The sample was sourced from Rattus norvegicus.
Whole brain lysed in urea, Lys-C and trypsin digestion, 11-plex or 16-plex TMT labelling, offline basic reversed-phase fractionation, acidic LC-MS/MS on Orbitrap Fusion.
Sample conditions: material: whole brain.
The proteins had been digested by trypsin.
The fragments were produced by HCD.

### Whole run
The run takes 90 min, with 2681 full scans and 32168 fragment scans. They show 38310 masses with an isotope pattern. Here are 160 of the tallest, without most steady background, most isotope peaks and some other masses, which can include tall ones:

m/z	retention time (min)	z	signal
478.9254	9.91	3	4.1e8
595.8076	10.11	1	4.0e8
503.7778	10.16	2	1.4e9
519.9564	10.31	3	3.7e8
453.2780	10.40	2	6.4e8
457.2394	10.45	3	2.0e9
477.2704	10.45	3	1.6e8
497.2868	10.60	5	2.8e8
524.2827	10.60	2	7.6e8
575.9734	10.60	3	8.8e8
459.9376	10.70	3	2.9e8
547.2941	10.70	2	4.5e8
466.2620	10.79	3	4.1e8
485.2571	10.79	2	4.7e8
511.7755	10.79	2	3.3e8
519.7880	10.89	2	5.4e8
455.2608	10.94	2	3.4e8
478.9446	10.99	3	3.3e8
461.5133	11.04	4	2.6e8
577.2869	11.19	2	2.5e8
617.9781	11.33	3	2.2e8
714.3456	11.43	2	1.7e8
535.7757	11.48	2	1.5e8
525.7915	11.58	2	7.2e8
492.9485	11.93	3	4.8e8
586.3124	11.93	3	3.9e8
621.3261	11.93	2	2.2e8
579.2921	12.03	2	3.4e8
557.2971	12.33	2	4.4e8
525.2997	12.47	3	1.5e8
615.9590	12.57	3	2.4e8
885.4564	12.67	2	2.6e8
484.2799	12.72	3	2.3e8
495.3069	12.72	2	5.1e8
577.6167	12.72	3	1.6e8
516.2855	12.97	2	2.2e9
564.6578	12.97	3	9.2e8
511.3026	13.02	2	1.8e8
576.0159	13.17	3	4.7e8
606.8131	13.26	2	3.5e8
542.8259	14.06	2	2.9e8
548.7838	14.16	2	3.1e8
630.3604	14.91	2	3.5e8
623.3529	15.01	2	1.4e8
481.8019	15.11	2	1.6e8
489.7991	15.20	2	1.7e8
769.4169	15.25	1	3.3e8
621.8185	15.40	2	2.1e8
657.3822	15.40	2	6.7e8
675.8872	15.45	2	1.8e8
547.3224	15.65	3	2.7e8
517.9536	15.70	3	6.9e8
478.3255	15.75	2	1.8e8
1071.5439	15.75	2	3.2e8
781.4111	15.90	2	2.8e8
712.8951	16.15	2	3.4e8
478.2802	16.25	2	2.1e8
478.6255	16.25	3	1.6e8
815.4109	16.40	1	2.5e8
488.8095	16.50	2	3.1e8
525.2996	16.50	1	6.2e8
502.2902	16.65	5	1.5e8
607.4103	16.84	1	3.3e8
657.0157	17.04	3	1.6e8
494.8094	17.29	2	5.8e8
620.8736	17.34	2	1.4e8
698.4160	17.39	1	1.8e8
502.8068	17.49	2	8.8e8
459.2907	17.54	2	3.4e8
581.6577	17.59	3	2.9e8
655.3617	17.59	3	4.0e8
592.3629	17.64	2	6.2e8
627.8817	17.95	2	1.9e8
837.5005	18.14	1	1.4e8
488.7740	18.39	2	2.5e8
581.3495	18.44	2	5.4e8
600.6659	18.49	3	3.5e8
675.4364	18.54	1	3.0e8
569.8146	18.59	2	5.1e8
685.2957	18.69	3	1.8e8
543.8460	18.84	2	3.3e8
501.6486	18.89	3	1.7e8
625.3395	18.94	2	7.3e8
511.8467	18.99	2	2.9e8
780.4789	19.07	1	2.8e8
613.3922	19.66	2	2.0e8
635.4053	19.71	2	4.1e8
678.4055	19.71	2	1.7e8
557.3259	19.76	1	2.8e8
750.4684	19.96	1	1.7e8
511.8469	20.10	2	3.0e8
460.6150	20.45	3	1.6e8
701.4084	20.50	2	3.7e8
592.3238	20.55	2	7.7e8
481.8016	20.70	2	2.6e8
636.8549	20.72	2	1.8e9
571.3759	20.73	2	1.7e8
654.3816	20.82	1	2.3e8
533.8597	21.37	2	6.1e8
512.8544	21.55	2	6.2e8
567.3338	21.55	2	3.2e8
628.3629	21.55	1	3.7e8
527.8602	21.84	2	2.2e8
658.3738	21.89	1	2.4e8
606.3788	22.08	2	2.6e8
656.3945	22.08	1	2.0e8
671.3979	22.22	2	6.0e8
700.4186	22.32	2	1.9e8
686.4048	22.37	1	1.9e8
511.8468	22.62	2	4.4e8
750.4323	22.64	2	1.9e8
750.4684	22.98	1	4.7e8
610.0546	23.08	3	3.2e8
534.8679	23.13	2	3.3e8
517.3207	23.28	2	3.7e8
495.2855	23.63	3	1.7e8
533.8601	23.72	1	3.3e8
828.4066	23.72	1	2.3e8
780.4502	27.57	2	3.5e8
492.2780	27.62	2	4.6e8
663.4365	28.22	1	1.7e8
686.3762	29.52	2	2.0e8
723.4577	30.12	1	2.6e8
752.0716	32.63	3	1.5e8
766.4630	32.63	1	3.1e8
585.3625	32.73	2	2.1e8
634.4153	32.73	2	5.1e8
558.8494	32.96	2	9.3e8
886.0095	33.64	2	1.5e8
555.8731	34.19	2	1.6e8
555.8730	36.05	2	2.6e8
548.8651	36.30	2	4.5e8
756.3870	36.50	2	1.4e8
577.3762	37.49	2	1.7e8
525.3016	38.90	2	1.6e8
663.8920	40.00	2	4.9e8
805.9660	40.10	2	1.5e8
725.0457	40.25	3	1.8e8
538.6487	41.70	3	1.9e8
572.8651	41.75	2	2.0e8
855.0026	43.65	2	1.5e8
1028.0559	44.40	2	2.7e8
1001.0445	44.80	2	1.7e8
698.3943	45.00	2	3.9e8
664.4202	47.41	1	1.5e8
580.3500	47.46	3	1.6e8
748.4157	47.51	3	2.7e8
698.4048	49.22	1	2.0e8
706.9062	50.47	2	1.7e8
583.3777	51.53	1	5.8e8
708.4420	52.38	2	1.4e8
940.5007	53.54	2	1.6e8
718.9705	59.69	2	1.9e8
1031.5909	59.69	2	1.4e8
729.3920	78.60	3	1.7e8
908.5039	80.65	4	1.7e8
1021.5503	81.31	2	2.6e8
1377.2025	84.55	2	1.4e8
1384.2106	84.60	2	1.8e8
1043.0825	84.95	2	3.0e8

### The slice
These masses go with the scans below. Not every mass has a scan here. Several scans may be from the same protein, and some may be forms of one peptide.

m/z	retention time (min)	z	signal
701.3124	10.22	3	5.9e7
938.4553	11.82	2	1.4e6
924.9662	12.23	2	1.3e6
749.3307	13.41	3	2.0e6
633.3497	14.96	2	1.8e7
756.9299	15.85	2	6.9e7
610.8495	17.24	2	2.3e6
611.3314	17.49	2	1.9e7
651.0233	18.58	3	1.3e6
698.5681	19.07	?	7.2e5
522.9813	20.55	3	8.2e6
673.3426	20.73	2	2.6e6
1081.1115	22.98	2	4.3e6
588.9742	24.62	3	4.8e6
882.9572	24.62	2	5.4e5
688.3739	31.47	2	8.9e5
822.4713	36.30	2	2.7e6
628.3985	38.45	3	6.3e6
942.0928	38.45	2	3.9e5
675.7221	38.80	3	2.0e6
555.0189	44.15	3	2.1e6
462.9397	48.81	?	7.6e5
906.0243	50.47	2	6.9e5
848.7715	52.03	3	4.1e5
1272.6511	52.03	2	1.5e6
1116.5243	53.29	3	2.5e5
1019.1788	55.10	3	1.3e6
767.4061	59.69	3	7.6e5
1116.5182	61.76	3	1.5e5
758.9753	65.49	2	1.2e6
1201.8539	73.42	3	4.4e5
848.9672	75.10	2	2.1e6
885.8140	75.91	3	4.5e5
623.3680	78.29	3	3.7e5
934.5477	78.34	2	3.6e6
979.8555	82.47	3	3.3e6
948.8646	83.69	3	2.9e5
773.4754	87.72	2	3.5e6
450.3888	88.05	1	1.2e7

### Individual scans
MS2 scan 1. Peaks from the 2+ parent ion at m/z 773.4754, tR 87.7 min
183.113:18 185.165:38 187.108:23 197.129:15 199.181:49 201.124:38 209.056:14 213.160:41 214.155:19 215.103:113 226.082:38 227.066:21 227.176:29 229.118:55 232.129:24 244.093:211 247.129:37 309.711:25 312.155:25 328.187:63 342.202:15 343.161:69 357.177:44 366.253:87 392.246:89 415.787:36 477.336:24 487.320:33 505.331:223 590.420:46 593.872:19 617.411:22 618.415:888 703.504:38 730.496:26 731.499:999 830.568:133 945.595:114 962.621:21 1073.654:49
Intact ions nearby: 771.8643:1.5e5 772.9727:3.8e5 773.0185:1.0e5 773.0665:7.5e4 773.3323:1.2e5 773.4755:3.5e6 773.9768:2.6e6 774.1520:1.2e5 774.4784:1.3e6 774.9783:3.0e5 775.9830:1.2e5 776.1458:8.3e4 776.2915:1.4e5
Putative IDs: {"[+304.2071]-SLLLVDQLIDL": "99%"}
Protein: AP2-associated protein kinase 1 (Aak1, P0C1X8)
Fragment annotation: 185.17 LV-CO internal, 187.11 VD-CO internal, 199.18 LL-CO internal, 213.16 LV internal, 215.10 VD internal, 227.18 LL internal, 229.12 y2-H2O, 244.09 DQ internal, 247.13 y2, 328.19 LVD internal, 342.20 y3-H2O, 343.16 VDQ internal, 357.18 DQL internal, 392.25 b1, 477.34 a2, 487.32 b2-H2O, 505.33 b2, 590.42 a3, 618.42 b3, 703.50 a4, 731.50 b4, 830.57 b5, 945.60 b6, 1073.65 b7

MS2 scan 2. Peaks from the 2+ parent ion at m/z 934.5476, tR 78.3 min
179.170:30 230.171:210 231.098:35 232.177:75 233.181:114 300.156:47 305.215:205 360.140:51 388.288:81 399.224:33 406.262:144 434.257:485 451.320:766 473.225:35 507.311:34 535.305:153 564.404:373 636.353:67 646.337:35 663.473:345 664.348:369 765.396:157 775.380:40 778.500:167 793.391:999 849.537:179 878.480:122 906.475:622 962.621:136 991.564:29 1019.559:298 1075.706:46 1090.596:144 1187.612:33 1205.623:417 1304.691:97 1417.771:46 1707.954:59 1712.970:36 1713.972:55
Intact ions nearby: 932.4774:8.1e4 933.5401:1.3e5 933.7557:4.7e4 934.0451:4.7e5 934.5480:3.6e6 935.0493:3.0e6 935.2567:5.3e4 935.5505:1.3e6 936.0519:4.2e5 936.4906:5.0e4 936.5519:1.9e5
Putative IDs: {"[+304.2071]-ETEEILADVLK[+304.2071]": "99%"}
Protein: Eukaryotic translation initiation factor 6 (Eif6, Q3KRD8)
Fragment annotation: 231.10 TE internal, 300.16 LAD internal, 305.22 tag ion, 360.14 TEE internal, 399.22 LADV internal, 406.26 a1, 434.26 b1, 451.32 y1, 473.23 TEEI internal, 507.31 a2, 535.31 b2, 564.40 y2, 636.35 a3, 646.34 b3-H2O, 663.47 y3, 664.35 b3, 765.40 a4, 775.38 b4-H2O, 778.50 y4, 793.39 b4, 849.54 y5, 878.48 a5, 906.48 b5, 962.62 y6, 991.56 a6, 1019.56 b6, 1075.71 y7, 1090.60 b7, 1187.61 b8-H2O, 1205.62 b8, 1304.69 b9, 1417.77 b10

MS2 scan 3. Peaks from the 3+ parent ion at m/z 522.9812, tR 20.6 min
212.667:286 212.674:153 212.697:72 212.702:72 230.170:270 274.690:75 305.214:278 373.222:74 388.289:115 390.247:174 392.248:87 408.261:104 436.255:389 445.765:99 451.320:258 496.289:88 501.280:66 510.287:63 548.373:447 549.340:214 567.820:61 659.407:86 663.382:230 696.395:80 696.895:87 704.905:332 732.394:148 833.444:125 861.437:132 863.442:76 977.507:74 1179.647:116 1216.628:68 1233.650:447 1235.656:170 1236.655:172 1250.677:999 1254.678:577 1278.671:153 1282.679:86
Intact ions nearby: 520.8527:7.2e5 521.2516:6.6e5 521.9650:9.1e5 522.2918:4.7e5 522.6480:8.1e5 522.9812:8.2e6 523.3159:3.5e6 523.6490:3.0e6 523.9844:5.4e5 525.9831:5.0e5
Putative IDs: {"[+304.2071]-MLNAREPK[+304.2071]": "90%"}
Protein: Vesicle-fusing ATPase (Nsf, Q9QUL6)
Fragment annotation: 274.69 y2 2+, 305.21 tag ion, 408.26 a1, 436.26 b1, 445.77 b5 2+, 451.32 y1, 501.28 b6-H2O 2+, 510.29 b6 2+, 548.37 y2, 549.34 b2, 659.41 y3-H2O, 663.38 b3

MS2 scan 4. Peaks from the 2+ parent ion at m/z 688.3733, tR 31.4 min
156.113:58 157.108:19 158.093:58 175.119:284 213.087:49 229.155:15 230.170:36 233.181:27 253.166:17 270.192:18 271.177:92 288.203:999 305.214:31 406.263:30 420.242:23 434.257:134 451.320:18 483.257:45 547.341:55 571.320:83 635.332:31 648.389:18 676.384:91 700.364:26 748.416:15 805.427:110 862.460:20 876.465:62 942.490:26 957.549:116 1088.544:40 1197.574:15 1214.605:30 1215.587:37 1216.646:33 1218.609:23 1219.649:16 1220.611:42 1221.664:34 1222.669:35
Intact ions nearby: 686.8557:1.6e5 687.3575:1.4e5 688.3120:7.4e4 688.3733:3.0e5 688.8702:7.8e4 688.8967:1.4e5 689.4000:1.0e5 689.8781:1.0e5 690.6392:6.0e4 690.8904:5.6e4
Putative IDs: {"[+304.2071]-ELEEAPDIR": "99%"}
Protein: RNA polymerase II subunit A C-terminal domain phosphatase (Ctdp1, A0A0G2K0J7)
Fragment annotation: 157.11 y1-H2O, 158.09 y1-NH3, 175.12 y1, 213.09 PD internal, 270.19 y2-H2O, 271.18 y2-NH3, 288.20 y2, 305.21 tag ion, 406.26 a1, 434.26 b1, 483.26 y4-NH3, 547.34 b2, 571.32 y5, 648.39 a3, 676.38 b3, 700.36 y6, 805.43 b4, 876.47 b5, 942.49 y8, 1088.54 b7

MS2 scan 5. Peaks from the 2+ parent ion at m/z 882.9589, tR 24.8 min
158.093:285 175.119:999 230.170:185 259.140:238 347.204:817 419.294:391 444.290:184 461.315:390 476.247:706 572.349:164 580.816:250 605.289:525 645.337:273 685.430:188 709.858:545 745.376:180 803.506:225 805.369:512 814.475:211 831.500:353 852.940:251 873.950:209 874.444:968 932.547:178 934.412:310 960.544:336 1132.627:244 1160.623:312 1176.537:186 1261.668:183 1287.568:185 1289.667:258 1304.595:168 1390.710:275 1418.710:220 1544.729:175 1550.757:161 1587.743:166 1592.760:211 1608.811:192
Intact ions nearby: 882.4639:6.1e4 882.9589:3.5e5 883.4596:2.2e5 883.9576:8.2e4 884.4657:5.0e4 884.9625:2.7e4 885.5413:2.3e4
Putative IDs: {"[+304.2071]-RQLEEAEEEATR": "99%"}
Protein: Myosin-10 (Myh10, Q9JLT0)
Fragment annotation: 158.09 y1-NH3, 175.12 y1, 259.14 y2-NH3, 347.20 y3, 461.32 b1, 476.25 y4, 572.35 b2-NH3, 580.82 b7 2+, 605.29 y5, 645.34 b8 2+, 685.43 b3-NH3, 709.86 b9 2+, 745.38 b10 2+, 803.51 a4, 805.37 y7, 814.48 b4-NH3, 831.50 b4, 873.95 precursor-H2O 2+, 874.44 precursor-NH3 2+, 932.55 a5, 934.41 y8, 960.54 b5, 1132.63 a7, 1160.62 b7, 1176.54 y10, 1261.67 a8, 1287.57 y11-NH3, 1289.67 b8, 1304.60 y11, 1390.71 a9, 1418.71 b9

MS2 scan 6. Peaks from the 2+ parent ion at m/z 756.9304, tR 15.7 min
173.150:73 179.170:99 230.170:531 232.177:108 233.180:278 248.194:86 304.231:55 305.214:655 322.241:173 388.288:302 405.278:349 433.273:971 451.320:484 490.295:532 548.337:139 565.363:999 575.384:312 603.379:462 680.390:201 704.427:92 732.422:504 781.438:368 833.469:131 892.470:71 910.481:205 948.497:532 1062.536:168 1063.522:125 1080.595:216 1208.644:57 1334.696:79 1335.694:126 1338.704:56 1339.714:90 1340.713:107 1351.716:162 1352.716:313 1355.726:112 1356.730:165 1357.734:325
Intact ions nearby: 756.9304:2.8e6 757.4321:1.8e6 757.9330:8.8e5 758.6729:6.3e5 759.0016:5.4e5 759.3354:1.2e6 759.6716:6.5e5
Putative IDs: {"[+304.2071]-QGLETDNK[+304.2071]": "99%"}
Protein: Myosin-10 (Myh10, Q9JLT0)
Fragment annotation: 305.21 tag ion, 405.28 a1, 433.27 b1, 451.32 y1, 490.30 b2, 548.34 y2-NH3, 565.36 y2, 575.38 a3, 603.38 b3, 680.39 y3, 704.43 a4, 732.42 b4, 781.44 y4, 833.47 b5, 892.47 y5-H2O, 910.48 y5, 948.50 b6, 1062.54 b7, 1080.60 y7

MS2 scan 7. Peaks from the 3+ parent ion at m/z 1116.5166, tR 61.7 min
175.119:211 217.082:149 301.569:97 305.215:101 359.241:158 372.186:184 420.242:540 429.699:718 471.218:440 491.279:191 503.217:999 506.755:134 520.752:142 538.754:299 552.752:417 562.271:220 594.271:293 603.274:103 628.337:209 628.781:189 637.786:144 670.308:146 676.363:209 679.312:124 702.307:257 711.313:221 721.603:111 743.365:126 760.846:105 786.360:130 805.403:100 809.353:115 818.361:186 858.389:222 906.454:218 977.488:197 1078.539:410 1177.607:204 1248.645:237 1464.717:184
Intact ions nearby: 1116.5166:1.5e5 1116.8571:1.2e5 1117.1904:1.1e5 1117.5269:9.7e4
Putative IDs: {"[+304.2071]-DAHDDM[+15.9949]VTSEVDFTSEAVTATETSEALR": "99%"}
Protein: A-kinase anchor protein 12 (Akap12, Q5QD51)
Fragment annotation: 175.12 y1, 217.08 SE internal, 305.22 tag ion, 359.24 y3, 372.19 b4 2+, 420.24 b1, 429.70 b5 2+, 491.28 b2, 503.22 b6 2+, 552.75 b7 2+, 594.27 b8-H2O 2+, 603.27 b8 2+, 628.34 b3, 637.79 b9-H2O 2+, 676.36 y6, 702.31 b10-H2O 2+, 711.31 b10 2+, 743.37 b4, 760.85 b11 2+, 805.40 y7, 809.35 b12-H2O 2+, 818.36 b12 2+, 858.39 b5, 906.45 y8, 977.49 y9, 1078.54 y10, 1177.61 y11, 1248.65 y12, 1464.72 y14

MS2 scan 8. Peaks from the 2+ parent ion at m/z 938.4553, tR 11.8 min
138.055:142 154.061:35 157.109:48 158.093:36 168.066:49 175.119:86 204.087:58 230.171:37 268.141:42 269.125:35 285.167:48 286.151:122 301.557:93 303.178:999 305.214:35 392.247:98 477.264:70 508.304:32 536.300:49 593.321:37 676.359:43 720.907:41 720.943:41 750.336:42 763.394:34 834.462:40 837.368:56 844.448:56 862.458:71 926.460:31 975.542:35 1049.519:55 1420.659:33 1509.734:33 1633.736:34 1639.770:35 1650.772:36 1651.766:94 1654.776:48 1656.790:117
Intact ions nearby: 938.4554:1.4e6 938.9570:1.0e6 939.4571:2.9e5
Putative IDs: {"[+304.2071]-SGSGM[+15.9949]SVISSSSADQR": "99%"}
Protein: Intersectin-1 (Itsn1, Q9WVE9)
Fragment annotation: 157.11 y1-H2O, 158.09 y1-NH3, 175.12 y1, 285.17 y2-H2O, 286.15 y2-NH3, 303.18 y2, 305.21 tag ion, 392.25 b1, 508.30 a3, 536.30 b3, 593.32 b4, 676.36 b5-CH4SO, 750.34 y7, 763.39 b6-CH4SO, 837.37 y8, 862.46 b7-CH4SO, 926.46 b7, 975.54 b8-CH4SO, 1049.52 y10, 1420.66 y15-CH4SO, 1509.73 b14-CH4SO

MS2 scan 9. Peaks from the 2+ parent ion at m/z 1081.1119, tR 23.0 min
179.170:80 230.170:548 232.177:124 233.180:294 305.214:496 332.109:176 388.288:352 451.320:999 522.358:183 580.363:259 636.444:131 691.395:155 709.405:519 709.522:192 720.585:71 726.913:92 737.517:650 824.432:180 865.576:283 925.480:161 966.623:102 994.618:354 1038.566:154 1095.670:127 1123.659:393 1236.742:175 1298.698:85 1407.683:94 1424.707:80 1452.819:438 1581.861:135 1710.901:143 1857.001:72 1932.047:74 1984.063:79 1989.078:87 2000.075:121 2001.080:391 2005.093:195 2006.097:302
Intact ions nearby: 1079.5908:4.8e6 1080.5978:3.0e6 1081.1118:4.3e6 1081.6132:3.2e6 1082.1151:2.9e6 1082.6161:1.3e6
Putative IDs: {"[+304.2071]-K[+304.2071]QEELTDEEK[+304.2071]": "99%"}
Protein: Rabphilin-3A (Rph3a, P47709)
Fragment annotation: 305.21 tag ion, 451.32 y1, 580.36 y2, 691.40 y3-H2O, 709.41 y3, 709.52 a1, 726.91 b7 2+, 737.52 b1, 824.43 y4, 865.58 b2, 925.48 y5, 966.62 a3, 994.62 b3, 1038.57 y6, 1095.67 a4, 1123.66 b4, 1236.74 b5, 1407.68 y9-NH3, 1424.71 y9, 1452.82 b7, 1581.86 b8, 1710.90 b9

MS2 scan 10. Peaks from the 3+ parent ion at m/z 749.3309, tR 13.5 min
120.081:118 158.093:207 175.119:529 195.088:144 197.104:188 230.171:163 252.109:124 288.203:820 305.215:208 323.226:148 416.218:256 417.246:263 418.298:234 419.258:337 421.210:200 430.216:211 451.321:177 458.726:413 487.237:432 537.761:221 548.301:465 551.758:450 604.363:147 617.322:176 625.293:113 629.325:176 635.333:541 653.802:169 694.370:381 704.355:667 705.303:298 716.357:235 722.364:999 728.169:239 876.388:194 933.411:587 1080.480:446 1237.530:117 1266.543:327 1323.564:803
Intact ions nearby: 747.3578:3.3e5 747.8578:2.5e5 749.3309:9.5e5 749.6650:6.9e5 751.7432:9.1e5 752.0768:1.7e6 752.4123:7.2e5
Putative IDs: {"[+304.2071]-NESSHGGEFGC[+57.0215]SM[+15.9949]EELR": "99%"}
Protein: Plasma membrane calcium-transporting ATPase 2 (Atp2b2, P11506)
Fragment annotation: 120.08 imm(F), 158.09 y1-NH3, 175.12 y1, 195.09 HG internal, 252.11 HGG internal, 288.20 y2, 305.22 tag ion, 417.25 y3, 419.26 b1, 421.21 b5-H2O 2+, 430.22 b5 2+, 458.73 b6 2+, 487.24 b7 2+, 548.30 b2, 551.76 b8 2+, 617.32 b3-H2O, 625.29 b9 2+, 629.33 y5-CH4SO, 635.33 b3, 653.80 b10 2+, 694.37 a4, 704.36 b4-H2O, 716.36 y6-CH4SO, 722.36 b4, 876.39 y7-CH4SO, 933.41 y8-CH4SO, 1080.48 y9-CH4SO, 1266.54 y11-CH4SO, 1323.56 y12-CH4SO

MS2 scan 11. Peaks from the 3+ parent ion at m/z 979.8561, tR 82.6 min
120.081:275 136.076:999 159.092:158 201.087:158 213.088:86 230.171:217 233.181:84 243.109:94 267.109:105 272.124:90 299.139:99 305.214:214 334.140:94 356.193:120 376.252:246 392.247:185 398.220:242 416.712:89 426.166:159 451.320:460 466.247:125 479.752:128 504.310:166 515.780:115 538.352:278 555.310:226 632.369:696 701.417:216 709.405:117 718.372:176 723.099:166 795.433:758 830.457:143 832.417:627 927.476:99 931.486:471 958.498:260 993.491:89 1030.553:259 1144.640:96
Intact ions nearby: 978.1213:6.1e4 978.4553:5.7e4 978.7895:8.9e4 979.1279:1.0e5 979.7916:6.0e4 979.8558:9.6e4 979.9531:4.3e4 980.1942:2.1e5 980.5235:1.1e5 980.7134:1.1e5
Putative IDs: {"[+304.2071]-SYYNVVLQNILETEHEYSK[+304.2071]": "99%"}
Protein: Rho guanine nucleotide exchange factor 7 (Arhgef7, O55043)
Fragment annotation: 136.08 imm(Y), 243.11 QN internal, 267.11 EH internal, 305.21 tag ion, 356.19 LQN internal, 392.25 b1, 451.32 y1, 538.35 y2, 555.31 b2, 701.42 y3, 718.37 b3, 830.46 y4, 832.42 b4, 931.49 b5, 1030.55 b6

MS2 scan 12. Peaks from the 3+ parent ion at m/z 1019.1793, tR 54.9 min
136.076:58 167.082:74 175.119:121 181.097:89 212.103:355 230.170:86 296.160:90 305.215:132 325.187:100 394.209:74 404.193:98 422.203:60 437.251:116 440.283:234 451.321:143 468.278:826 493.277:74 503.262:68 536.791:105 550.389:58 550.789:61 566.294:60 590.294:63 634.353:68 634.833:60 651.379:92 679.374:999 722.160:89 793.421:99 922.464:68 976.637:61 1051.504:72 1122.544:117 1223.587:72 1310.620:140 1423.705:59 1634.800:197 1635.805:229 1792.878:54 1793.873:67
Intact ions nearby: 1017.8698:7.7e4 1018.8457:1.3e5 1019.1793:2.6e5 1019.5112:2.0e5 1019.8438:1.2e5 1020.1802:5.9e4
Putative IDs: {"[+304.2071]-YPNPPM[+15.9949]GSVSAPNLSTAEENLEYVR": "85%"}
Protein: Crk-like protein (Crkl, Q5U2U2)
Fragment annotation: 136.08 imm(Y), 175.12 y1, 212.10 PN internal, 305.22 tag ion, 325.19 PNL internal, 437.25 y3, 440.28 a1, 468.28 b1, 566.29 y4, 651.38 a3, 679.37 b3, 793.42 y6, 922.46 y7, 1051.50 y8, 1122.54 y9, 1223.59 y10, 1310.62 y11, 1423.71 y12, 1634.80 y14, 1635.81 y14 isotope, 1792.88 y16, 1793.87 y16 isotope

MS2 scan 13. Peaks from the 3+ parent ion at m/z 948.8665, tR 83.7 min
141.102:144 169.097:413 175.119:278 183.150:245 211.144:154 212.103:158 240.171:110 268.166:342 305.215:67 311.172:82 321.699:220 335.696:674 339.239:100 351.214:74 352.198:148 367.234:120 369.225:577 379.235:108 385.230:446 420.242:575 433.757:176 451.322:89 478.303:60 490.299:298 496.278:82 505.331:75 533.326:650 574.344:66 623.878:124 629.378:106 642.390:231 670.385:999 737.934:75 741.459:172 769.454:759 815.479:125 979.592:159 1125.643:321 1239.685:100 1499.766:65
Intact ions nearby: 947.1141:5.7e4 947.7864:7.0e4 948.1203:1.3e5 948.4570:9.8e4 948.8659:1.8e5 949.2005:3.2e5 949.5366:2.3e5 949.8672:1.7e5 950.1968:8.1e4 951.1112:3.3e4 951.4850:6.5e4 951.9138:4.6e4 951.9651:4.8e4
Putative IDs: {"[+304.2071]-DLHVPIPAVVEMNPNVSVFIPPR": "99%"}
Protein: Igh-6 protein (Igh-6, Q569B3)
Fragment annotation: 141.10 PA-CO internal, 169.10 PA internal, 175.12 y1, 183.15 PI-CO internal, 211.14 PI internal, 212.10 NP internal, 268.17 PAV internal, 305.22 tag ion, 311.17 PNV internal, 335.70 b3 2+, 351.21 y3-H2O, 352.20 y3-NH3, 367.23 PAVV internal, 369.23 y3, 379.24 PIPA internal, 385.23 b4 2+, 420.24 b1, 433.76 b5 2+, 478.30 PIPAV internal, 490.30 b6 2+, 496.28 PAVVE internal, 505.33 a2, 533.33 b2, 574.34 b8 2+, 623.88 b9 2+, 629.38 y5, 642.39 a3, 670.39 b3, 737.93 b11 2+, 741.46 a4, 769.45 b4, 815.48 y7, 979.59 b6, 1125.64 y10, 1239.69 y11, 1499.77 y13

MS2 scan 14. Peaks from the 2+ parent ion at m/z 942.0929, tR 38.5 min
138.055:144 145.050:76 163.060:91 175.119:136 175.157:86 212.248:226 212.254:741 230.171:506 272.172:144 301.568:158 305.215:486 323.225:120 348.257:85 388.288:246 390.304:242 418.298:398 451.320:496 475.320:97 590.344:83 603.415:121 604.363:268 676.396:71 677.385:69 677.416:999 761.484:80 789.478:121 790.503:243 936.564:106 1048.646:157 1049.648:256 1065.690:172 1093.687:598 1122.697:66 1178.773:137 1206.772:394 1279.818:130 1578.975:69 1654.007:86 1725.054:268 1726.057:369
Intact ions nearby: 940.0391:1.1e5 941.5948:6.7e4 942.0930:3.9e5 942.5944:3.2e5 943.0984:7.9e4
Putative IDs: {"[+304.2071]-LGEGK[+304.2071]LPEK[+304.2071]": "99%"}
Protein: AP2-associated protein kinase 1 (Aak1, P0C1X8)
Fragment annotation: 305.22 tag ion, 390.30 a1, 418.30 b1, 451.32 y1, 475.32 b2, 603.42 GK[+304.2071]L internal, 604.36 b3, 676.40 GEGK[+304.2071] internal, 677.42 y3, 790.50 y4, 1065.69 a5, 1093.69 b5, 1178.77 a6, 1206.77 b6, 1279.82 y6

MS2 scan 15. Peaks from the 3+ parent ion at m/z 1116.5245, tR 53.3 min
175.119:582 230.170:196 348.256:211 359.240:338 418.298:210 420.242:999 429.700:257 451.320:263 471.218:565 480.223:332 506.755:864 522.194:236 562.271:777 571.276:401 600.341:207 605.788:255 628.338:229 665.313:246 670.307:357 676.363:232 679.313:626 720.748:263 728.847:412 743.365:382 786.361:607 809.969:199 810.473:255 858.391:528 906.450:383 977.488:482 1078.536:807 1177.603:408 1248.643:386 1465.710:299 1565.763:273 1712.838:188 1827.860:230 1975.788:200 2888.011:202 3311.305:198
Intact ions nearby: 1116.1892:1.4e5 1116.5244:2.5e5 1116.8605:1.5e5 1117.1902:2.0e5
Same precursor as scan 7, but 8 min earlier. Recurring here: scan 7's y1, y3, y6, y8, y9, y10, y11 and y12.
Putative IDs: {"[+304.2071]-DAHDDM[+15.9949]VTSEVDFTSEAVTATETSEALR": "99%"}
Protein: A-kinase anchor protein 12 (Akap12, Q5QD51)
Fragment annotation: 175.12 y1, 359.24 y3, 420.24 b1, 429.70 b5 2+, 600.34 a3, 628.34 b3, 676.36 y6, 743.37 b4, 858.39 b5, 906.45 y8, 977.49 y9, 1078.54 y10, 1177.60 y11, 1248.64 y12, 1565.76 y15, 1712.84 y16, 1827.86 y17

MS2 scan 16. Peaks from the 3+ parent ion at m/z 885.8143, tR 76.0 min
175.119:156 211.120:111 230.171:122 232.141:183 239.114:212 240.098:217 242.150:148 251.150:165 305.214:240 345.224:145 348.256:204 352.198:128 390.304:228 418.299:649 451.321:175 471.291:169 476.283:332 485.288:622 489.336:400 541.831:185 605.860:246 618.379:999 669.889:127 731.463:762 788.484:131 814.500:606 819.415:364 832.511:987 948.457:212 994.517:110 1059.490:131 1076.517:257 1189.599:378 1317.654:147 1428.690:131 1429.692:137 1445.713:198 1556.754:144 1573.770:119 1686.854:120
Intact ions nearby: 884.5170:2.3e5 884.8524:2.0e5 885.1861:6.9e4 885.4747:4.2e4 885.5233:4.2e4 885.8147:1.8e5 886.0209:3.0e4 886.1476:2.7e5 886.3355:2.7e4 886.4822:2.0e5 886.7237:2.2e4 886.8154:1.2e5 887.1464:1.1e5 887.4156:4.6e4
Putative IDs: {"[+304.2071]-IAEITHLQQQLQESQQMLGR": "99%"}
Protein: Intersectin-1 (Itsn1, Q9WVE9)
Fragment annotation: 175.12 y1, 211.12 TH-CO internal, 232.14 y2, 239.11 TH internal, 242.15 LQ internal, 251.15 HL internal, 305.21 tag ion, 345.22 y3, 352.20 ITH internal, 390.30 a1, 418.30 b1, 476.28 b6-H2O 2+, 485.29 b6 2+, 489.34 b2, 541.83 b7 2+, 605.86 b8 2+, 618.38 b3, 669.89 b9 2+, 731.46 b4, 814.50 b5-H2O, 819.42 y7, 832.51 b5, 948.46 y8, 1059.49 y9-NH3, 1076.52 y9, 1189.60 y10, 1317.65 y11, 1428.69 y12-NH3, 1429.69 y12-NH3 isotope, 1445.71 y12, 1556.75 y13-NH3, 1573.77 y13, 1686.85 y14

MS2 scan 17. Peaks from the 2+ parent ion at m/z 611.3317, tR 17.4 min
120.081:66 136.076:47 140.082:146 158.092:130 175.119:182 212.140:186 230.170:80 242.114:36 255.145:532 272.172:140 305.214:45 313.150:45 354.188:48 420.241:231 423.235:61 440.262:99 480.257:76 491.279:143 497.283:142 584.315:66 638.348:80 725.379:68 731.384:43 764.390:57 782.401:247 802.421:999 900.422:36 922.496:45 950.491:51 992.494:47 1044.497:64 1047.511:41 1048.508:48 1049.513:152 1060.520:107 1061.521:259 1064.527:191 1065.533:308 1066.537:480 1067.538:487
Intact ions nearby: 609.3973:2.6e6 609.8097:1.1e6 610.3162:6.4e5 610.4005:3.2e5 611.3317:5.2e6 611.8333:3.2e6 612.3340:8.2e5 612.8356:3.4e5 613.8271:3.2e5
Putative IDs: {"[+304.2071]-DAFSGPAPR": "99%"}
Protein: Igh-6 protein (Igh-6, Q569B3)
Fragment annotation: 120.08 imm(F), 158.09 y1-NH3, 175.12 y1, 242.11 SGP internal, 255.15 y2-NH3, 272.17 y2, 305.21 tag ion, 313.15 SGPA internal, 420.24 b1, 423.24 y4-NH3, 440.26 y4, 480.26 y5-NH3, 491.28 b2, 497.28 y5, 584.32 y6, 638.35 b3, 725.38 b4, 731.38 y7, 764.39 b5-H2O, 782.40 b5, 802.42 y8, 922.50 a7, 950.49 b7

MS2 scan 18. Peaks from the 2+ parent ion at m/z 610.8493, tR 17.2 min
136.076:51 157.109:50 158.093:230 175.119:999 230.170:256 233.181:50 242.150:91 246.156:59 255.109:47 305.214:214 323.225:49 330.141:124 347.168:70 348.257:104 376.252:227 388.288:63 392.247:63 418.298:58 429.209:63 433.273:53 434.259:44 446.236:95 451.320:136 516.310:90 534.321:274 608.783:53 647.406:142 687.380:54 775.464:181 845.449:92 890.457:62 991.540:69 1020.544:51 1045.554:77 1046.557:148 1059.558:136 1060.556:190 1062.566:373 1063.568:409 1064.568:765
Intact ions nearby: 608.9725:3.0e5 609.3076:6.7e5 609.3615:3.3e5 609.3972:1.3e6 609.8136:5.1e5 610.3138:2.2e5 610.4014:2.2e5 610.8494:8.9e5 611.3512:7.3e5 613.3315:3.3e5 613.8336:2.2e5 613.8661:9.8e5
Putative IDs: {"[+304.2071]-AGTLQVGDR": "99%"}
Protein: Scribble planar cell polarity protein (Scrib, A0ABK0LKA1)
Fragment annotation: 157.11 y1-H2O, 158.09 y1-NH3, 175.12 y1, 242.15 LQ internal, 305.21 tag ion, 330.14 y3-NH3, 347.17 y3, 348.26 a1, 376.25 b1, 429.21 y4-NH3, 433.27 b2, 446.24 y4, 516.31 b3-H2O, 534.32 b3, 647.41 b4, 687.38 y6, 775.46 b5, 845.45 y8

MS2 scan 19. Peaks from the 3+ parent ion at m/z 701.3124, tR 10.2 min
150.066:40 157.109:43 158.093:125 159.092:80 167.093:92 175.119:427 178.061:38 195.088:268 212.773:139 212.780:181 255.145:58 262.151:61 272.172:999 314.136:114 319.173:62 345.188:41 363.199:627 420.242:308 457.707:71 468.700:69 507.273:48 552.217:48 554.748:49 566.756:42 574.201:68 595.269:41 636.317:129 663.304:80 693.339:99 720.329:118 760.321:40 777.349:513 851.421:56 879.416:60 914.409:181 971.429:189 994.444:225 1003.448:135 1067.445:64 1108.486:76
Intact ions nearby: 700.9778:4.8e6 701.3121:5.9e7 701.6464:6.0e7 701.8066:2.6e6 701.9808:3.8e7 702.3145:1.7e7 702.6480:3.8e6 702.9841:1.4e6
Putative IDs: {"[+304.2071]-DSEGWDHGHGGGAGDTSR": "99%"}
Protein: Rabphilin-3A (Rph3a, P47709)
Fragment annotation: 157.11 y1-H2O, 158.09 y1-NH3, 159.09 imm(W), 167.09 HG-CO internal, 175.12 y1, 195.09 HG internal, 262.15 y2, 345.19 y3-H2O, 363.20 y3, 420.24 b1, 457.71 y10 2+, 507.27 b2, 554.75 y12 2+, 636.32 b3, 663.30 y7, 693.34 b4, 720.33 y8, 760.32 y9-NH3, 777.35 y9, 851.42 a5, 879.42 b5, 914.41 y10, 971.43 y11, 994.44 b6, 1108.49 y12

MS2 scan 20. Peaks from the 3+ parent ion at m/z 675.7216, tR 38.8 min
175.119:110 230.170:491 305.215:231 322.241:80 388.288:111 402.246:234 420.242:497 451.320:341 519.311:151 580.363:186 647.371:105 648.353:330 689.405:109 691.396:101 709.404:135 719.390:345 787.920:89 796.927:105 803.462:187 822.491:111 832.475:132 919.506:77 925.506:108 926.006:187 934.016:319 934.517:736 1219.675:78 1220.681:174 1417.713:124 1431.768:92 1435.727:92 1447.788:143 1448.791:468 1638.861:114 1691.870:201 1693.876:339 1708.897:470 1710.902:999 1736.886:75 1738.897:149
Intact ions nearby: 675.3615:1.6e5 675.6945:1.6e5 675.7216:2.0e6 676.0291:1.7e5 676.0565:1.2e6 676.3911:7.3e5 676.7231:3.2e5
Putative IDs: {"[+304.2071]-DVEALSQRLEEK[+304.2071]": "99%"}
Protein: Myosin-10 (Myh10, Q9JLT0)
Fragment annotation: 305.22 tag ion, 420.24 b1, 451.32 y1, 519.31 b2, 580.36 y2, 648.35 b3, 689.41 y9 2+, 691.40 y3-H2O, 709.40 y3, 719.39 b4, 787.92 b11 2+, 803.46 y11 2+, 822.49 y4, 832.48 b5, 919.51 b6

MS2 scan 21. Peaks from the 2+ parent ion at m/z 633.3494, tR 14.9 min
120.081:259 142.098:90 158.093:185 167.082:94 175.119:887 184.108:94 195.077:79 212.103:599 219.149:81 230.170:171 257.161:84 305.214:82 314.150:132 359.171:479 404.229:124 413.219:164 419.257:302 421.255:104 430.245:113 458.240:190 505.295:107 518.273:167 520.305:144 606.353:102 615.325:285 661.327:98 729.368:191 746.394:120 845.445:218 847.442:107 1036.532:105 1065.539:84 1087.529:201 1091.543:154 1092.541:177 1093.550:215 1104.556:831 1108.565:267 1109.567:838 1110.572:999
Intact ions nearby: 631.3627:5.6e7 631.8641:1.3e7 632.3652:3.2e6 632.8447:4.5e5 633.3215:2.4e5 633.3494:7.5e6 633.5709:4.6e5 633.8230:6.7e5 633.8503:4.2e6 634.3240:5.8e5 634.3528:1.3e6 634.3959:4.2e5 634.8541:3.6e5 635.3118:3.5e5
Putative IDs: {"[+304.2071]-NTNPNFVR": "98%"}
Protein: Myosin-10 (Myh10, Q9JLT0)
Fragment annotation: 120.08 imm(F), 158.09 y1-NH3, 175.12 y1, 257.16 y2-NH3, 305.21 tag ion, 359.17 PNF internal, 404.23 y3-NH3, 419.26 b1, 421.26 y3, 458.24 PNFV internal, 518.27 y4-NH3, 520.31 b2, 606.35 a3, 615.33 y5-NH3, 729.37 y6-NH3, 746.39 y6, 845.45 b5, 847.44 y7

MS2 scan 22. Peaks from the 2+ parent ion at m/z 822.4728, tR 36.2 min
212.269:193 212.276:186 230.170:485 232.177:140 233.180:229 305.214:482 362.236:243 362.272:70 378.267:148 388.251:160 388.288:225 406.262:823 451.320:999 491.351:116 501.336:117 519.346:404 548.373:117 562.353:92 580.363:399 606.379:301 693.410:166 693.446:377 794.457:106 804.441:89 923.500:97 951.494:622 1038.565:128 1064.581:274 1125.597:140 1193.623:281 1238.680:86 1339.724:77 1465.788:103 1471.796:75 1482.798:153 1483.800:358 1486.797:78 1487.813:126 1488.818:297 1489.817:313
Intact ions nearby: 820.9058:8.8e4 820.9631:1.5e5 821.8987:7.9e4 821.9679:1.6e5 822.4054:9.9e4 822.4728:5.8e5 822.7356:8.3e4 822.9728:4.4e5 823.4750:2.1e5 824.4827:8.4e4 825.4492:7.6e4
Putative IDs: {"[+304.2071]-TLSSEELEK[+304.2071]": "99%"}
Protein: Kynurenine formamidase (Afmid, M0RC77)
Fragment annotation: 305.21 tag ion, 378.27 a1, 406.26 b1, 451.32 y1, 491.35 a2, 501.34 b2-H2O, 519.35 b2, 562.35 y2-H2O, 580.36 y2, 606.38 b3, 693.41 b4, 693.45 y3, 804.44 b5-H2O, 923.50 a6, 951.49 b6, 1038.57 y6, 1064.58 b7, 1125.60 y7, 1193.62 b8, 1238.68 y8

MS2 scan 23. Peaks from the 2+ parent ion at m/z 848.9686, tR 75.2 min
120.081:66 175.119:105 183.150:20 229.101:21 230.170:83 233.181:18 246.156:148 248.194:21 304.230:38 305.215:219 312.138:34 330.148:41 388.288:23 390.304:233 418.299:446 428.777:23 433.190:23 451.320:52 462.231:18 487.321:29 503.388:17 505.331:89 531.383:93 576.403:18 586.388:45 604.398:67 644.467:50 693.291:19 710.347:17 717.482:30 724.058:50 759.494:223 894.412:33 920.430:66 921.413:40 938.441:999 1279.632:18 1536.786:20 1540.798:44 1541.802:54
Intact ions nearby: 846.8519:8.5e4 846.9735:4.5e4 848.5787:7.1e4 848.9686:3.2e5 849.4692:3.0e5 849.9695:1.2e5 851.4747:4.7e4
Putative IDs: {"[+304.2071]-IILDPMTFSEAR": "99%"}
Protein: Catenin alpha-2 (Ctnna2, A0ABK0LFY4)
Fragment annotation: 120.08 imm(F), 175.12 y1, 229.10 PM internal, 246.16 y2, 305.22 tag ion, 312.14 PMT-H2O internal, 330.15 PMT internal, 390.30 a1, 418.30 b1, 462.23 y4, 503.39 a2, 531.38 b2, 644.47 b3, 693.29 PMTFSE internal, 710.35 y6, 759.49 b4, 920.43 y8-H2O, 921.41 y8-NH3, 938.44 y8, 1279.63 y11

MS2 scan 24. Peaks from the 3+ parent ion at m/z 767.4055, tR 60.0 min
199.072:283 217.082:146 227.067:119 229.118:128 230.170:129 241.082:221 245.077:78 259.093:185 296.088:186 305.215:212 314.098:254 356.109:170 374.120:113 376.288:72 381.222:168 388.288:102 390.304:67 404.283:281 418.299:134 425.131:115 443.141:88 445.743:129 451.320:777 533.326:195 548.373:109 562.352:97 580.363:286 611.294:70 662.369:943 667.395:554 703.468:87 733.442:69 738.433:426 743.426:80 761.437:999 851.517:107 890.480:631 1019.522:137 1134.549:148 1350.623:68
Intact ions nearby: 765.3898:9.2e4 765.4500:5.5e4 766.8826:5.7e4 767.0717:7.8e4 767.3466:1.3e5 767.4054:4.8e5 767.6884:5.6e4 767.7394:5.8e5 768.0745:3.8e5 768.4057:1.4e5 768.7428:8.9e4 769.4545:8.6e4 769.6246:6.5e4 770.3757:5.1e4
Putative IDs: {"[+304.2071]-VEEVEEDSEVLASEK[+304.2071]": "99%"}
Protein: A-kinase anchor protein 12 (Akap12, Q5QD51)
Fragment annotation: 199.07 SE-H2O internal, 217.08 SE internal, 227.07 ED-H2O internal, 229.12 EV internal, 241.08 EE-H2O internal, 245.08 ED internal, 259.09 EE internal, 305.22 tag ion, 356.11 EED-H2O internal, 374.12 EED internal, 376.29 a1, 404.28 b1, 451.32 y1, 533.33 b2, 562.35 y2-H2O, 580.36 y2, 662.37 b3, 667.40 y3, 733.44 a4, 738.43 y4, 743.43 b4-H2O, 761.44 b4, 851.52 y5, 890.48 b5, 1019.52 b6, 1134.55 b7, 1350.62 b9

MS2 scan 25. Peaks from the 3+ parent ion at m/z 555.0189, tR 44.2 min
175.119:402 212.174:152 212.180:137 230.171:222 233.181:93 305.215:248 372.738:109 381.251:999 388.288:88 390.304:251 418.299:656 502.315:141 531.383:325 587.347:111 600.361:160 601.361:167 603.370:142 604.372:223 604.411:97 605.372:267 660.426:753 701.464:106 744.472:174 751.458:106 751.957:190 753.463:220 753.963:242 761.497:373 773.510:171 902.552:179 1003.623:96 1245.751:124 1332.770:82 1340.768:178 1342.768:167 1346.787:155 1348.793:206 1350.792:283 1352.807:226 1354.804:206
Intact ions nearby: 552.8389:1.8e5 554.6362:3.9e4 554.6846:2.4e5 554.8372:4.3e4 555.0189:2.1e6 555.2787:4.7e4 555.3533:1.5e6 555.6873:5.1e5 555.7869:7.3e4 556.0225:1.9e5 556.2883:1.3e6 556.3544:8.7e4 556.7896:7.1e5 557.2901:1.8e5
Putative IDs: {"[+304.2071]-LLEIEPGK[+304.2071]R": "99%"}
Protein: small monomeric GTPase (Rab39a, D3ZZP2)
Fragment annotation: 175.12 y1, 305.22 tag ion, 372.74 y4-NH3 2+, 381.25 y4 2+, 390.30 a1, 418.30 b1, 502.32 y6 2+, 531.38 b2, 660.43 b3, 744.47 y4-NH3, 761.50 y4, 773.51 b4, 902.55 b5, 1003.62 y6, 1245.75 y8

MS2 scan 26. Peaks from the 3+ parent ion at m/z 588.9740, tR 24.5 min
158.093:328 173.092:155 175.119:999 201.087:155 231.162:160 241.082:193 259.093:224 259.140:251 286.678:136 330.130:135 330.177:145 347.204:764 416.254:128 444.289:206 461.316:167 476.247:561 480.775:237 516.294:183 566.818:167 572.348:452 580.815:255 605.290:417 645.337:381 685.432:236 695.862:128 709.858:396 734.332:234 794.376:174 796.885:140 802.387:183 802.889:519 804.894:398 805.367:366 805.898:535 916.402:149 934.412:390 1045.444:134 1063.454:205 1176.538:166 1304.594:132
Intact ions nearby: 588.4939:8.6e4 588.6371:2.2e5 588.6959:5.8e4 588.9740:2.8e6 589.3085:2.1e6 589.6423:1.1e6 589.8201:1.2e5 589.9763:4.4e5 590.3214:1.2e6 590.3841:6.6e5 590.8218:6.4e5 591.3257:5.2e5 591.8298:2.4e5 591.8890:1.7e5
The same neutral mass as scan 5, at another charge and at about the same time. Recurring here: that scan's y1, y3, y4, y5, y7, y8, y10 and y11.
Putative IDs: {"[+304.2071]-RQLEEAEEEATR": "99%"}
Protein: Myosin-10 (Myh10, Q9JLT0)
Fragment annotation: 158.09 y1-NH3, 173.09 AT internal, 175.12 y1, 201.09 EA internal, 231.16 b1 2+, 241.08 EE-H2O internal, 259.09 EE internal, 259.14 y2-NH3, 286.68 b2-NH3 2+, 330.13 EEA internal, 330.18 y3-NH3, 347.20 y3, 416.25 b4 2+, 461.32 b1, 476.25 y4, 480.78 b5 2+, 516.29 b6 2+, 572.35 b2-NH3, 580.82 b7 2+, 605.29 y5, 645.34 b8 2+, 685.43 b3-NH3, 709.86 b9 2+, 734.33 y6, 805.37 y7, 916.40 y8-H2O, 934.41 y8, 1045.44 y9-H2O, 1063.45 y9, 1176.54 y10, 1304.59 y11

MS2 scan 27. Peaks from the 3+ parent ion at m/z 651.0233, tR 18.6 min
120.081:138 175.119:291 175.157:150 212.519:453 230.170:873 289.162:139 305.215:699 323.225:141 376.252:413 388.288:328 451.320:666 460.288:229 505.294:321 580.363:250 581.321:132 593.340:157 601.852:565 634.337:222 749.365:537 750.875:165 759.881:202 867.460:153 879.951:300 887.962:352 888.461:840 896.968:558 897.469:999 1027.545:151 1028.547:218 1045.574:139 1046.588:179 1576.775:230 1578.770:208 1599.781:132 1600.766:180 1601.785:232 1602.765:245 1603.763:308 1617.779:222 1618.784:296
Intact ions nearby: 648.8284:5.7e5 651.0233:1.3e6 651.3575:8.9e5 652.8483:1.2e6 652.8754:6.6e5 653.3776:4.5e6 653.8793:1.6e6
Putative IDs: {"[+304.2071]-AEEDRYFREK[+304.2071]": "99%"}
Protein: ATPase inhibitor, mitochondrial (Atp5if1, Q03344)
Fragment annotation: 120.08 imm(F), 305.22 tag ion, 376.25 b1, 451.32 y1, 505.29 b2, 580.36 y2, 593.34 y6-NH3 2+, 601.85 y6 2+, 634.34 b3, 749.37 b4, 750.88 b9 2+, 1046.59 y5

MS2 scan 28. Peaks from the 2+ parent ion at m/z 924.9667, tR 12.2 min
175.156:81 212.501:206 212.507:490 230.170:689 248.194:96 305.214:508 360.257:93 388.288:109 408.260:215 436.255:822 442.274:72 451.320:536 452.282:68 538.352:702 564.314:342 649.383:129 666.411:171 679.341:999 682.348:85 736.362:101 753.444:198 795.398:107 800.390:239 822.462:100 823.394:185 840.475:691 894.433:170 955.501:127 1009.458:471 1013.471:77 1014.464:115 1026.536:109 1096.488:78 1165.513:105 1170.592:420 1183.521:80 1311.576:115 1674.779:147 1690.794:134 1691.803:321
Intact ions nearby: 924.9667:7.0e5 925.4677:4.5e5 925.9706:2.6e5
Putative IDs: {"[+304.2071]-MQDGSADSSQSK[+304.2071]": "99%"}
Protein: Plasma membrane calcium-transporting ATPase 2 (Atp2b2, P11506)
Fragment annotation: 305.21 tag ion, 408.26 a1, 436.26 b1, 451.32 y1, 538.35 y2, 564.31 b2, 649.38 y3-NH3, 666.41 y3, 679.34 b3, 736.36 b4, 753.44 y4, 795.40 a5, 822.46 y5-H2O, 823.39 b5, 840.48 y5, 894.43 b6, 955.50 y6, 1009.46 b7, 1026.54 y7, 1096.49 b8, 1165.51 b9-H2O, 1170.59 y9, 1183.52 b9, 1311.58 b10

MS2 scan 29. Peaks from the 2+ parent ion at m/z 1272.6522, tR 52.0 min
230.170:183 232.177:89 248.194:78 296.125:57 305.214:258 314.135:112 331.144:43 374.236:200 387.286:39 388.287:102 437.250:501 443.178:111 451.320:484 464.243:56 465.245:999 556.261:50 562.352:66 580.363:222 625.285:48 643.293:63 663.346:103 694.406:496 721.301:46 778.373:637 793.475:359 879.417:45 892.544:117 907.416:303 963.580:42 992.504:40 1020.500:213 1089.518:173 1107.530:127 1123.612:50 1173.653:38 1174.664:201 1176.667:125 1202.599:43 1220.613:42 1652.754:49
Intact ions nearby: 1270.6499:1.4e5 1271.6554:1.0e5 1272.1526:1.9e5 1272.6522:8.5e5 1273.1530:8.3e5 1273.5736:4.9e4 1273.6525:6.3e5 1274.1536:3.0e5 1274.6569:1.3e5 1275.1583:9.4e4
Putative IDs: {"[+304.2071]-C[+57.0215]PTDELSLSNC[+57.0215]AVVNEK[+304.2071]": "99%"}
Protein: Vesicle-fusing ATPase (Nsf, Q9QUL6)
Fragment annotation: 296.13 PTD-H2O internal, 305.21 tag ion, 314.14 PTD internal, 331.14 C[+57.0215]AV internal, 437.25 a1, 443.18 PTDE internal, 451.32 y1, 465.25 b1, 556.26 PTDEL internal, 562.35 y2-H2O, 580.36 y2, 643.29 PTDELS internal, 663.35 b3, 694.41 y3, 778.37 b4, 793.48 y4, 879.42 a5, 892.54 y5, 907.42 b5, 963.58 y6, 992.50 a6, 1020.50 b6, 1089.52 b7-H2O, 1107.53 b7, 1123.61 y7, 1202.60 b8-H2O, 1220.61 b8, 1652.75 b12

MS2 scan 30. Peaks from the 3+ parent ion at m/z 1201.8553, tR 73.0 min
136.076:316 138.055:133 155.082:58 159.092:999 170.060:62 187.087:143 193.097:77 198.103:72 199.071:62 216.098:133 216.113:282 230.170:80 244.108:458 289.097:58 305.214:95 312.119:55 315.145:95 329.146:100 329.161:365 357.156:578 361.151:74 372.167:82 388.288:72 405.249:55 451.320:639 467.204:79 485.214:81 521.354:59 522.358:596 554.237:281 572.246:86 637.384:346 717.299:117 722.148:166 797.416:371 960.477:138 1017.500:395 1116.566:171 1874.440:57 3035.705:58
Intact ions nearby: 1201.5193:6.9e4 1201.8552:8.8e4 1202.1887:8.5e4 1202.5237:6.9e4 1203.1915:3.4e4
Putative IDs: {"[+42.0106]-AGWQSYVDNLM[+15.9949]C[+57.0215]DGC[+57.0215]C[+57.0215]QEAAIVGYC[+57.0215]DAK[+304.2071]": "90%"}
Protein: Profilin-2 (Pfn2, Q9EPC6)
Fragment annotation: 136.08 imm(Y), 159.09 imm(W), 216.10 QS internal, 216.11 GW-CO internal, 244.11 GW internal, 289.10 C[+57.0215]Q internal, 305.21 tag ion, 315.15 WQ internal, 329.15 VDN internal, 329.16 a3, 357.16 b3, 372.17 GWQ internal, 451.32 y1, 467.20 b4-H2O, 485.21 b4, 522.36 y2, 554.24 b5-H2O, 572.25 b5, 637.38 y3, 717.30 b6-H2O, 797.42 y4, 960.48 y5, 1017.50 y6, 1116.57 y7

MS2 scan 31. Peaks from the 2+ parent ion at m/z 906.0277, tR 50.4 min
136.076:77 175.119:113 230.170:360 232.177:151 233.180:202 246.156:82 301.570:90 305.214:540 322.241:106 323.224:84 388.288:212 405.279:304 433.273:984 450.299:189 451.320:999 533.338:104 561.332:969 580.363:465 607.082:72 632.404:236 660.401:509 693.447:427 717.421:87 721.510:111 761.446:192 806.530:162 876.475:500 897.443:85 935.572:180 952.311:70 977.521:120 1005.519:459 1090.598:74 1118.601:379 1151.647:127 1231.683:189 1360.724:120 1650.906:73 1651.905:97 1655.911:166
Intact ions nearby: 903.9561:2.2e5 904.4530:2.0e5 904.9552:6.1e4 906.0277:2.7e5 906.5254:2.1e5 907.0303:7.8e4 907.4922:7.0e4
Putative IDs: {"[+304.2071]-QQVTDELLEK[+304.2071]": "99%"}
Protein: F-box and leucine-rich repeat protein 17 (Fbxl17, A0ABK0KYW3)
Fragment annotation: 305.21 tag ion, 405.28 a1, 433.27 b1, 451.32 y1, 533.34 a2, 561.33 b2, 580.36 y2, 632.40 a3, 660.40 b3, 693.45 y3, 761.45 b4, 806.53 y4, 876.48 b5, 935.57 y5, 977.52 a6, 1005.52 b6, 1118.60 b7, 1151.65 y7, 1231.68 b8, 1360.72 b9

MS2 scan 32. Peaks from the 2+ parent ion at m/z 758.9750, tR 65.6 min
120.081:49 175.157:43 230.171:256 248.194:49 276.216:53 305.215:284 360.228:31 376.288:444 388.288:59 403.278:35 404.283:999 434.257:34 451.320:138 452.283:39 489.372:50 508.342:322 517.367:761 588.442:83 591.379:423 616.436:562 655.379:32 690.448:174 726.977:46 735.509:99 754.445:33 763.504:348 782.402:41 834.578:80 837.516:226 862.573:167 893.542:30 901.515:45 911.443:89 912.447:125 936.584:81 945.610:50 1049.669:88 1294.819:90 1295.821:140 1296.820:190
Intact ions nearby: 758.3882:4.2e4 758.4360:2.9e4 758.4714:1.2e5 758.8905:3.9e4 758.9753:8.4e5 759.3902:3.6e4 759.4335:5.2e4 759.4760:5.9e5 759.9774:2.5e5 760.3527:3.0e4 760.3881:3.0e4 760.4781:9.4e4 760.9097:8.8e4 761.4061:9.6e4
Putative IDs: {"[+304.2071]-VLVFVM[+15.9949]GK[+304.2071]": "99%"}
Protein: Profilin-2 (Pfn2, Q9EPC6)
Fragment annotation: 120.08 imm(F), 305.22 tag ion, 360.23 LVF internal, 376.29 a1, 404.28 b1, 451.32 y1, 489.37 a2, 508.34 y2, 517.37 b2, 588.44 a3, 591.38 y3-CH4SO, 616.44 b3, 655.38 y3, 690.45 y4-CH4SO, 726.98 precursor-CH4SO 2+, 735.51 a4, 754.45 y4, 763.50 b4, 834.58 a5, 837.52 y5-CH4SO, 862.57 b5, 901.52 y5, 936.58 y6-CH4SO, 945.61 b6-CH4SO, 1049.67 y7-CH4SO

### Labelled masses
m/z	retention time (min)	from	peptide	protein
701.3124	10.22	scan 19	[+304.2071]-DSEGWDHGHGGGAGDTSR	Rph3a
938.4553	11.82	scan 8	[+304.2071]-SGSGM[+15.9949]SVISSSSADQR	Itsn1
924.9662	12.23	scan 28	[+304.2071]-MQDGSADSSQSK[+304.2071]	Atp2b2
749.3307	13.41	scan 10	[+304.2071]-NESSHGGEFGC[+57.0215]SM[+15.9949]EELR	Atp2b2
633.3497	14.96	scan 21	[+304.2071]-NTNPNFVR	Myh10
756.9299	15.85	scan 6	[+304.2071]-QGLETDNK[+304.2071]	Myh10
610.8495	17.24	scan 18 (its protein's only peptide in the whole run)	[+304.2071]-AGTLQVGDR	Scrib (rests on one peptide)
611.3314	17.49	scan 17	[+304.2071]-DAFSGPAPR	Igh-6
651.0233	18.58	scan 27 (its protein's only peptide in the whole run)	[+304.2071]-AEEDRYFREK[+304.2071]	Atp5if1 (rests on one peptide)
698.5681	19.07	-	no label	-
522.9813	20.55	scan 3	[+304.2071]-MLNAREPK[+304.2071]	Nsf
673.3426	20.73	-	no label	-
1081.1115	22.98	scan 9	[+304.2071]-K[+304.2071]QEELTDEEK[+304.2071]	Rph3a
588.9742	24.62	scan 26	[+304.2071]-RQLEEAEEEATR	Myh10
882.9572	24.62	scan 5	[+304.2071]-RQLEEAEEEATR	Myh10
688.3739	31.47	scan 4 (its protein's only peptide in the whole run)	[+304.2071]-ELEEAPDIR	Ctdp1 (rests on one peptide)
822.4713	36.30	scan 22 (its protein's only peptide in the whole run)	[+304.2071]-TLSSEELEK[+304.2071]	Afmid (rests on one peptide)
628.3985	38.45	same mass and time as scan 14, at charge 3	[+304.2071]-LGEGK[+304.2071]LPEK[+304.2071]	Aak1
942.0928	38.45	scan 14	[+304.2071]-LGEGK[+304.2071]LPEK[+304.2071]	Aak1
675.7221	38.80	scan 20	[+304.2071]-DVEALSQRLEEK[+304.2071]	Myh10
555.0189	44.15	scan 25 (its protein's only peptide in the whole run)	[+304.2071]-LLEIEPGK[+304.2071]R	Rab39a (rests on one peptide)
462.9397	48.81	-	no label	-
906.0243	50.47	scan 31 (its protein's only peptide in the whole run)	[+304.2071]-QQVTDELLEK[+304.2071]	Fbxl17 (rests on one peptide)
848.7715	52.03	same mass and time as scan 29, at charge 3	[+304.2071]-C[+57.0215]PTDELSLSNC[+57.0215]AVVNEK[+304.2071]	Nsf
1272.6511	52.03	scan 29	[+304.2071]-C[+57.0215]PTDELSLSNC[+57.0215]AVVNEK[+304.2071]	Nsf
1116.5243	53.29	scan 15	[+304.2071]-DAHDDM[+15.9949]VTSEVDFTSEAVTATETSEALR	Akap12
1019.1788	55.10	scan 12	[+304.2071]-YPNPPM[+15.9949]GSVSAPNLSTAEENLEYVR	Crkl
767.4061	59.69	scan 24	[+304.2071]-VEEVEEDSEVLASEK[+304.2071]	Akap12
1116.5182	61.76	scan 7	[+304.2071]-DAHDDM[+15.9949]VTSEVDFTSEAVTATETSEALR	Akap12
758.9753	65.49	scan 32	[+304.2071]-VLVFVM[+15.9949]GK[+304.2071]	Pfn2
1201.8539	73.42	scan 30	[+42.0106]-AGWQSYVDNLM[+15.9949]C[+57.0215]DGC[+57.0215]C[+57.0215]QEAAIVGYC[+57.0215]DAK[+304.2071]	Pfn2
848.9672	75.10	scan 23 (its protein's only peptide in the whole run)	[+304.2071]-IILDPMTFSEAR	Ctnna2 (rests on one peptide)
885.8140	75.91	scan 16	[+304.2071]-IAEITHLQQQLQESQQMLGR	Itsn1
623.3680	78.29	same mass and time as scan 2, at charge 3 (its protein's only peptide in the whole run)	[+304.2071]-ETEEILADVLK[+304.2071]	Eif6 (rests on one peptide)
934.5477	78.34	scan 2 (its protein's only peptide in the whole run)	[+304.2071]-ETEEILADVLK[+304.2071]	Eif6 (rests on one peptide)
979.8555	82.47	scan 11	[+304.2071]-SYYNVVLQNILETEHEYSK[+304.2071]	Arhgef7
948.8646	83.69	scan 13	[+304.2071]-DLHVPIPAVVEMNPNVSVFIPPR	Igh-6
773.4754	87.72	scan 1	[+304.2071]-SLLLVDQLIDL	Aak1
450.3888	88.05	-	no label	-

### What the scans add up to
- Scans 1 and 14: 2 peptides of AP2-associated protein kinase 1 (Aak1, P0C1X8). These scans cover residues 720-728 and 952-962 of its 962 residues.
- Scans 3 and 29: 2 peptides of Vesicle-fusing ATPase (Nsf, Q9QUL6). These scans cover residues 11-27 and 276-283 of its 744 residues.
- Scans 5, 6, 20, 21 and 26: 4 peptides of Myosin-10 (Myh10, Q9JLT0). These scans cover residues 670-677, 1227-1234, 1400-1411 and 1884-1895 of its 1976 residues.
- Scans 7, 15 and 24: 2 peptides of A-kinase anchor protein 12 (Akap12, Q5QD51). These scans cover residues 938-965 and 1052-1066 of its 1687 residues.
- Scans 8 and 16: 2 peptides of Intersectin-1 (Itsn1, Q9WVE9). These scans cover residues 313-328 and 520-539 of its 1713 residues.
- Scans 9 and 19: 2 peptides of Rabphilin-3A (Rph3a, P47709). These scans cover residues 42-51 and 244-261 of its 684 residues.
- Scans 10 and 28: 2 peptides of Plasma membrane calcium-transporting ATPase 2 (Atp2b2, P11506). These scans cover residues 16-32 and 336-347 of its 1243 residues.
- Scans 13 and 17: 2 peptides of Igh-6 protein (Igh-6, Q569B3). These scans cover residues 240-271 of its 617 residues.
- Scans 30 and 32: 2 peptides of Profilin-2 (Pfn2, Q9EPC6). These scans cover residues 2-29 and 109-116 of its 140 residues.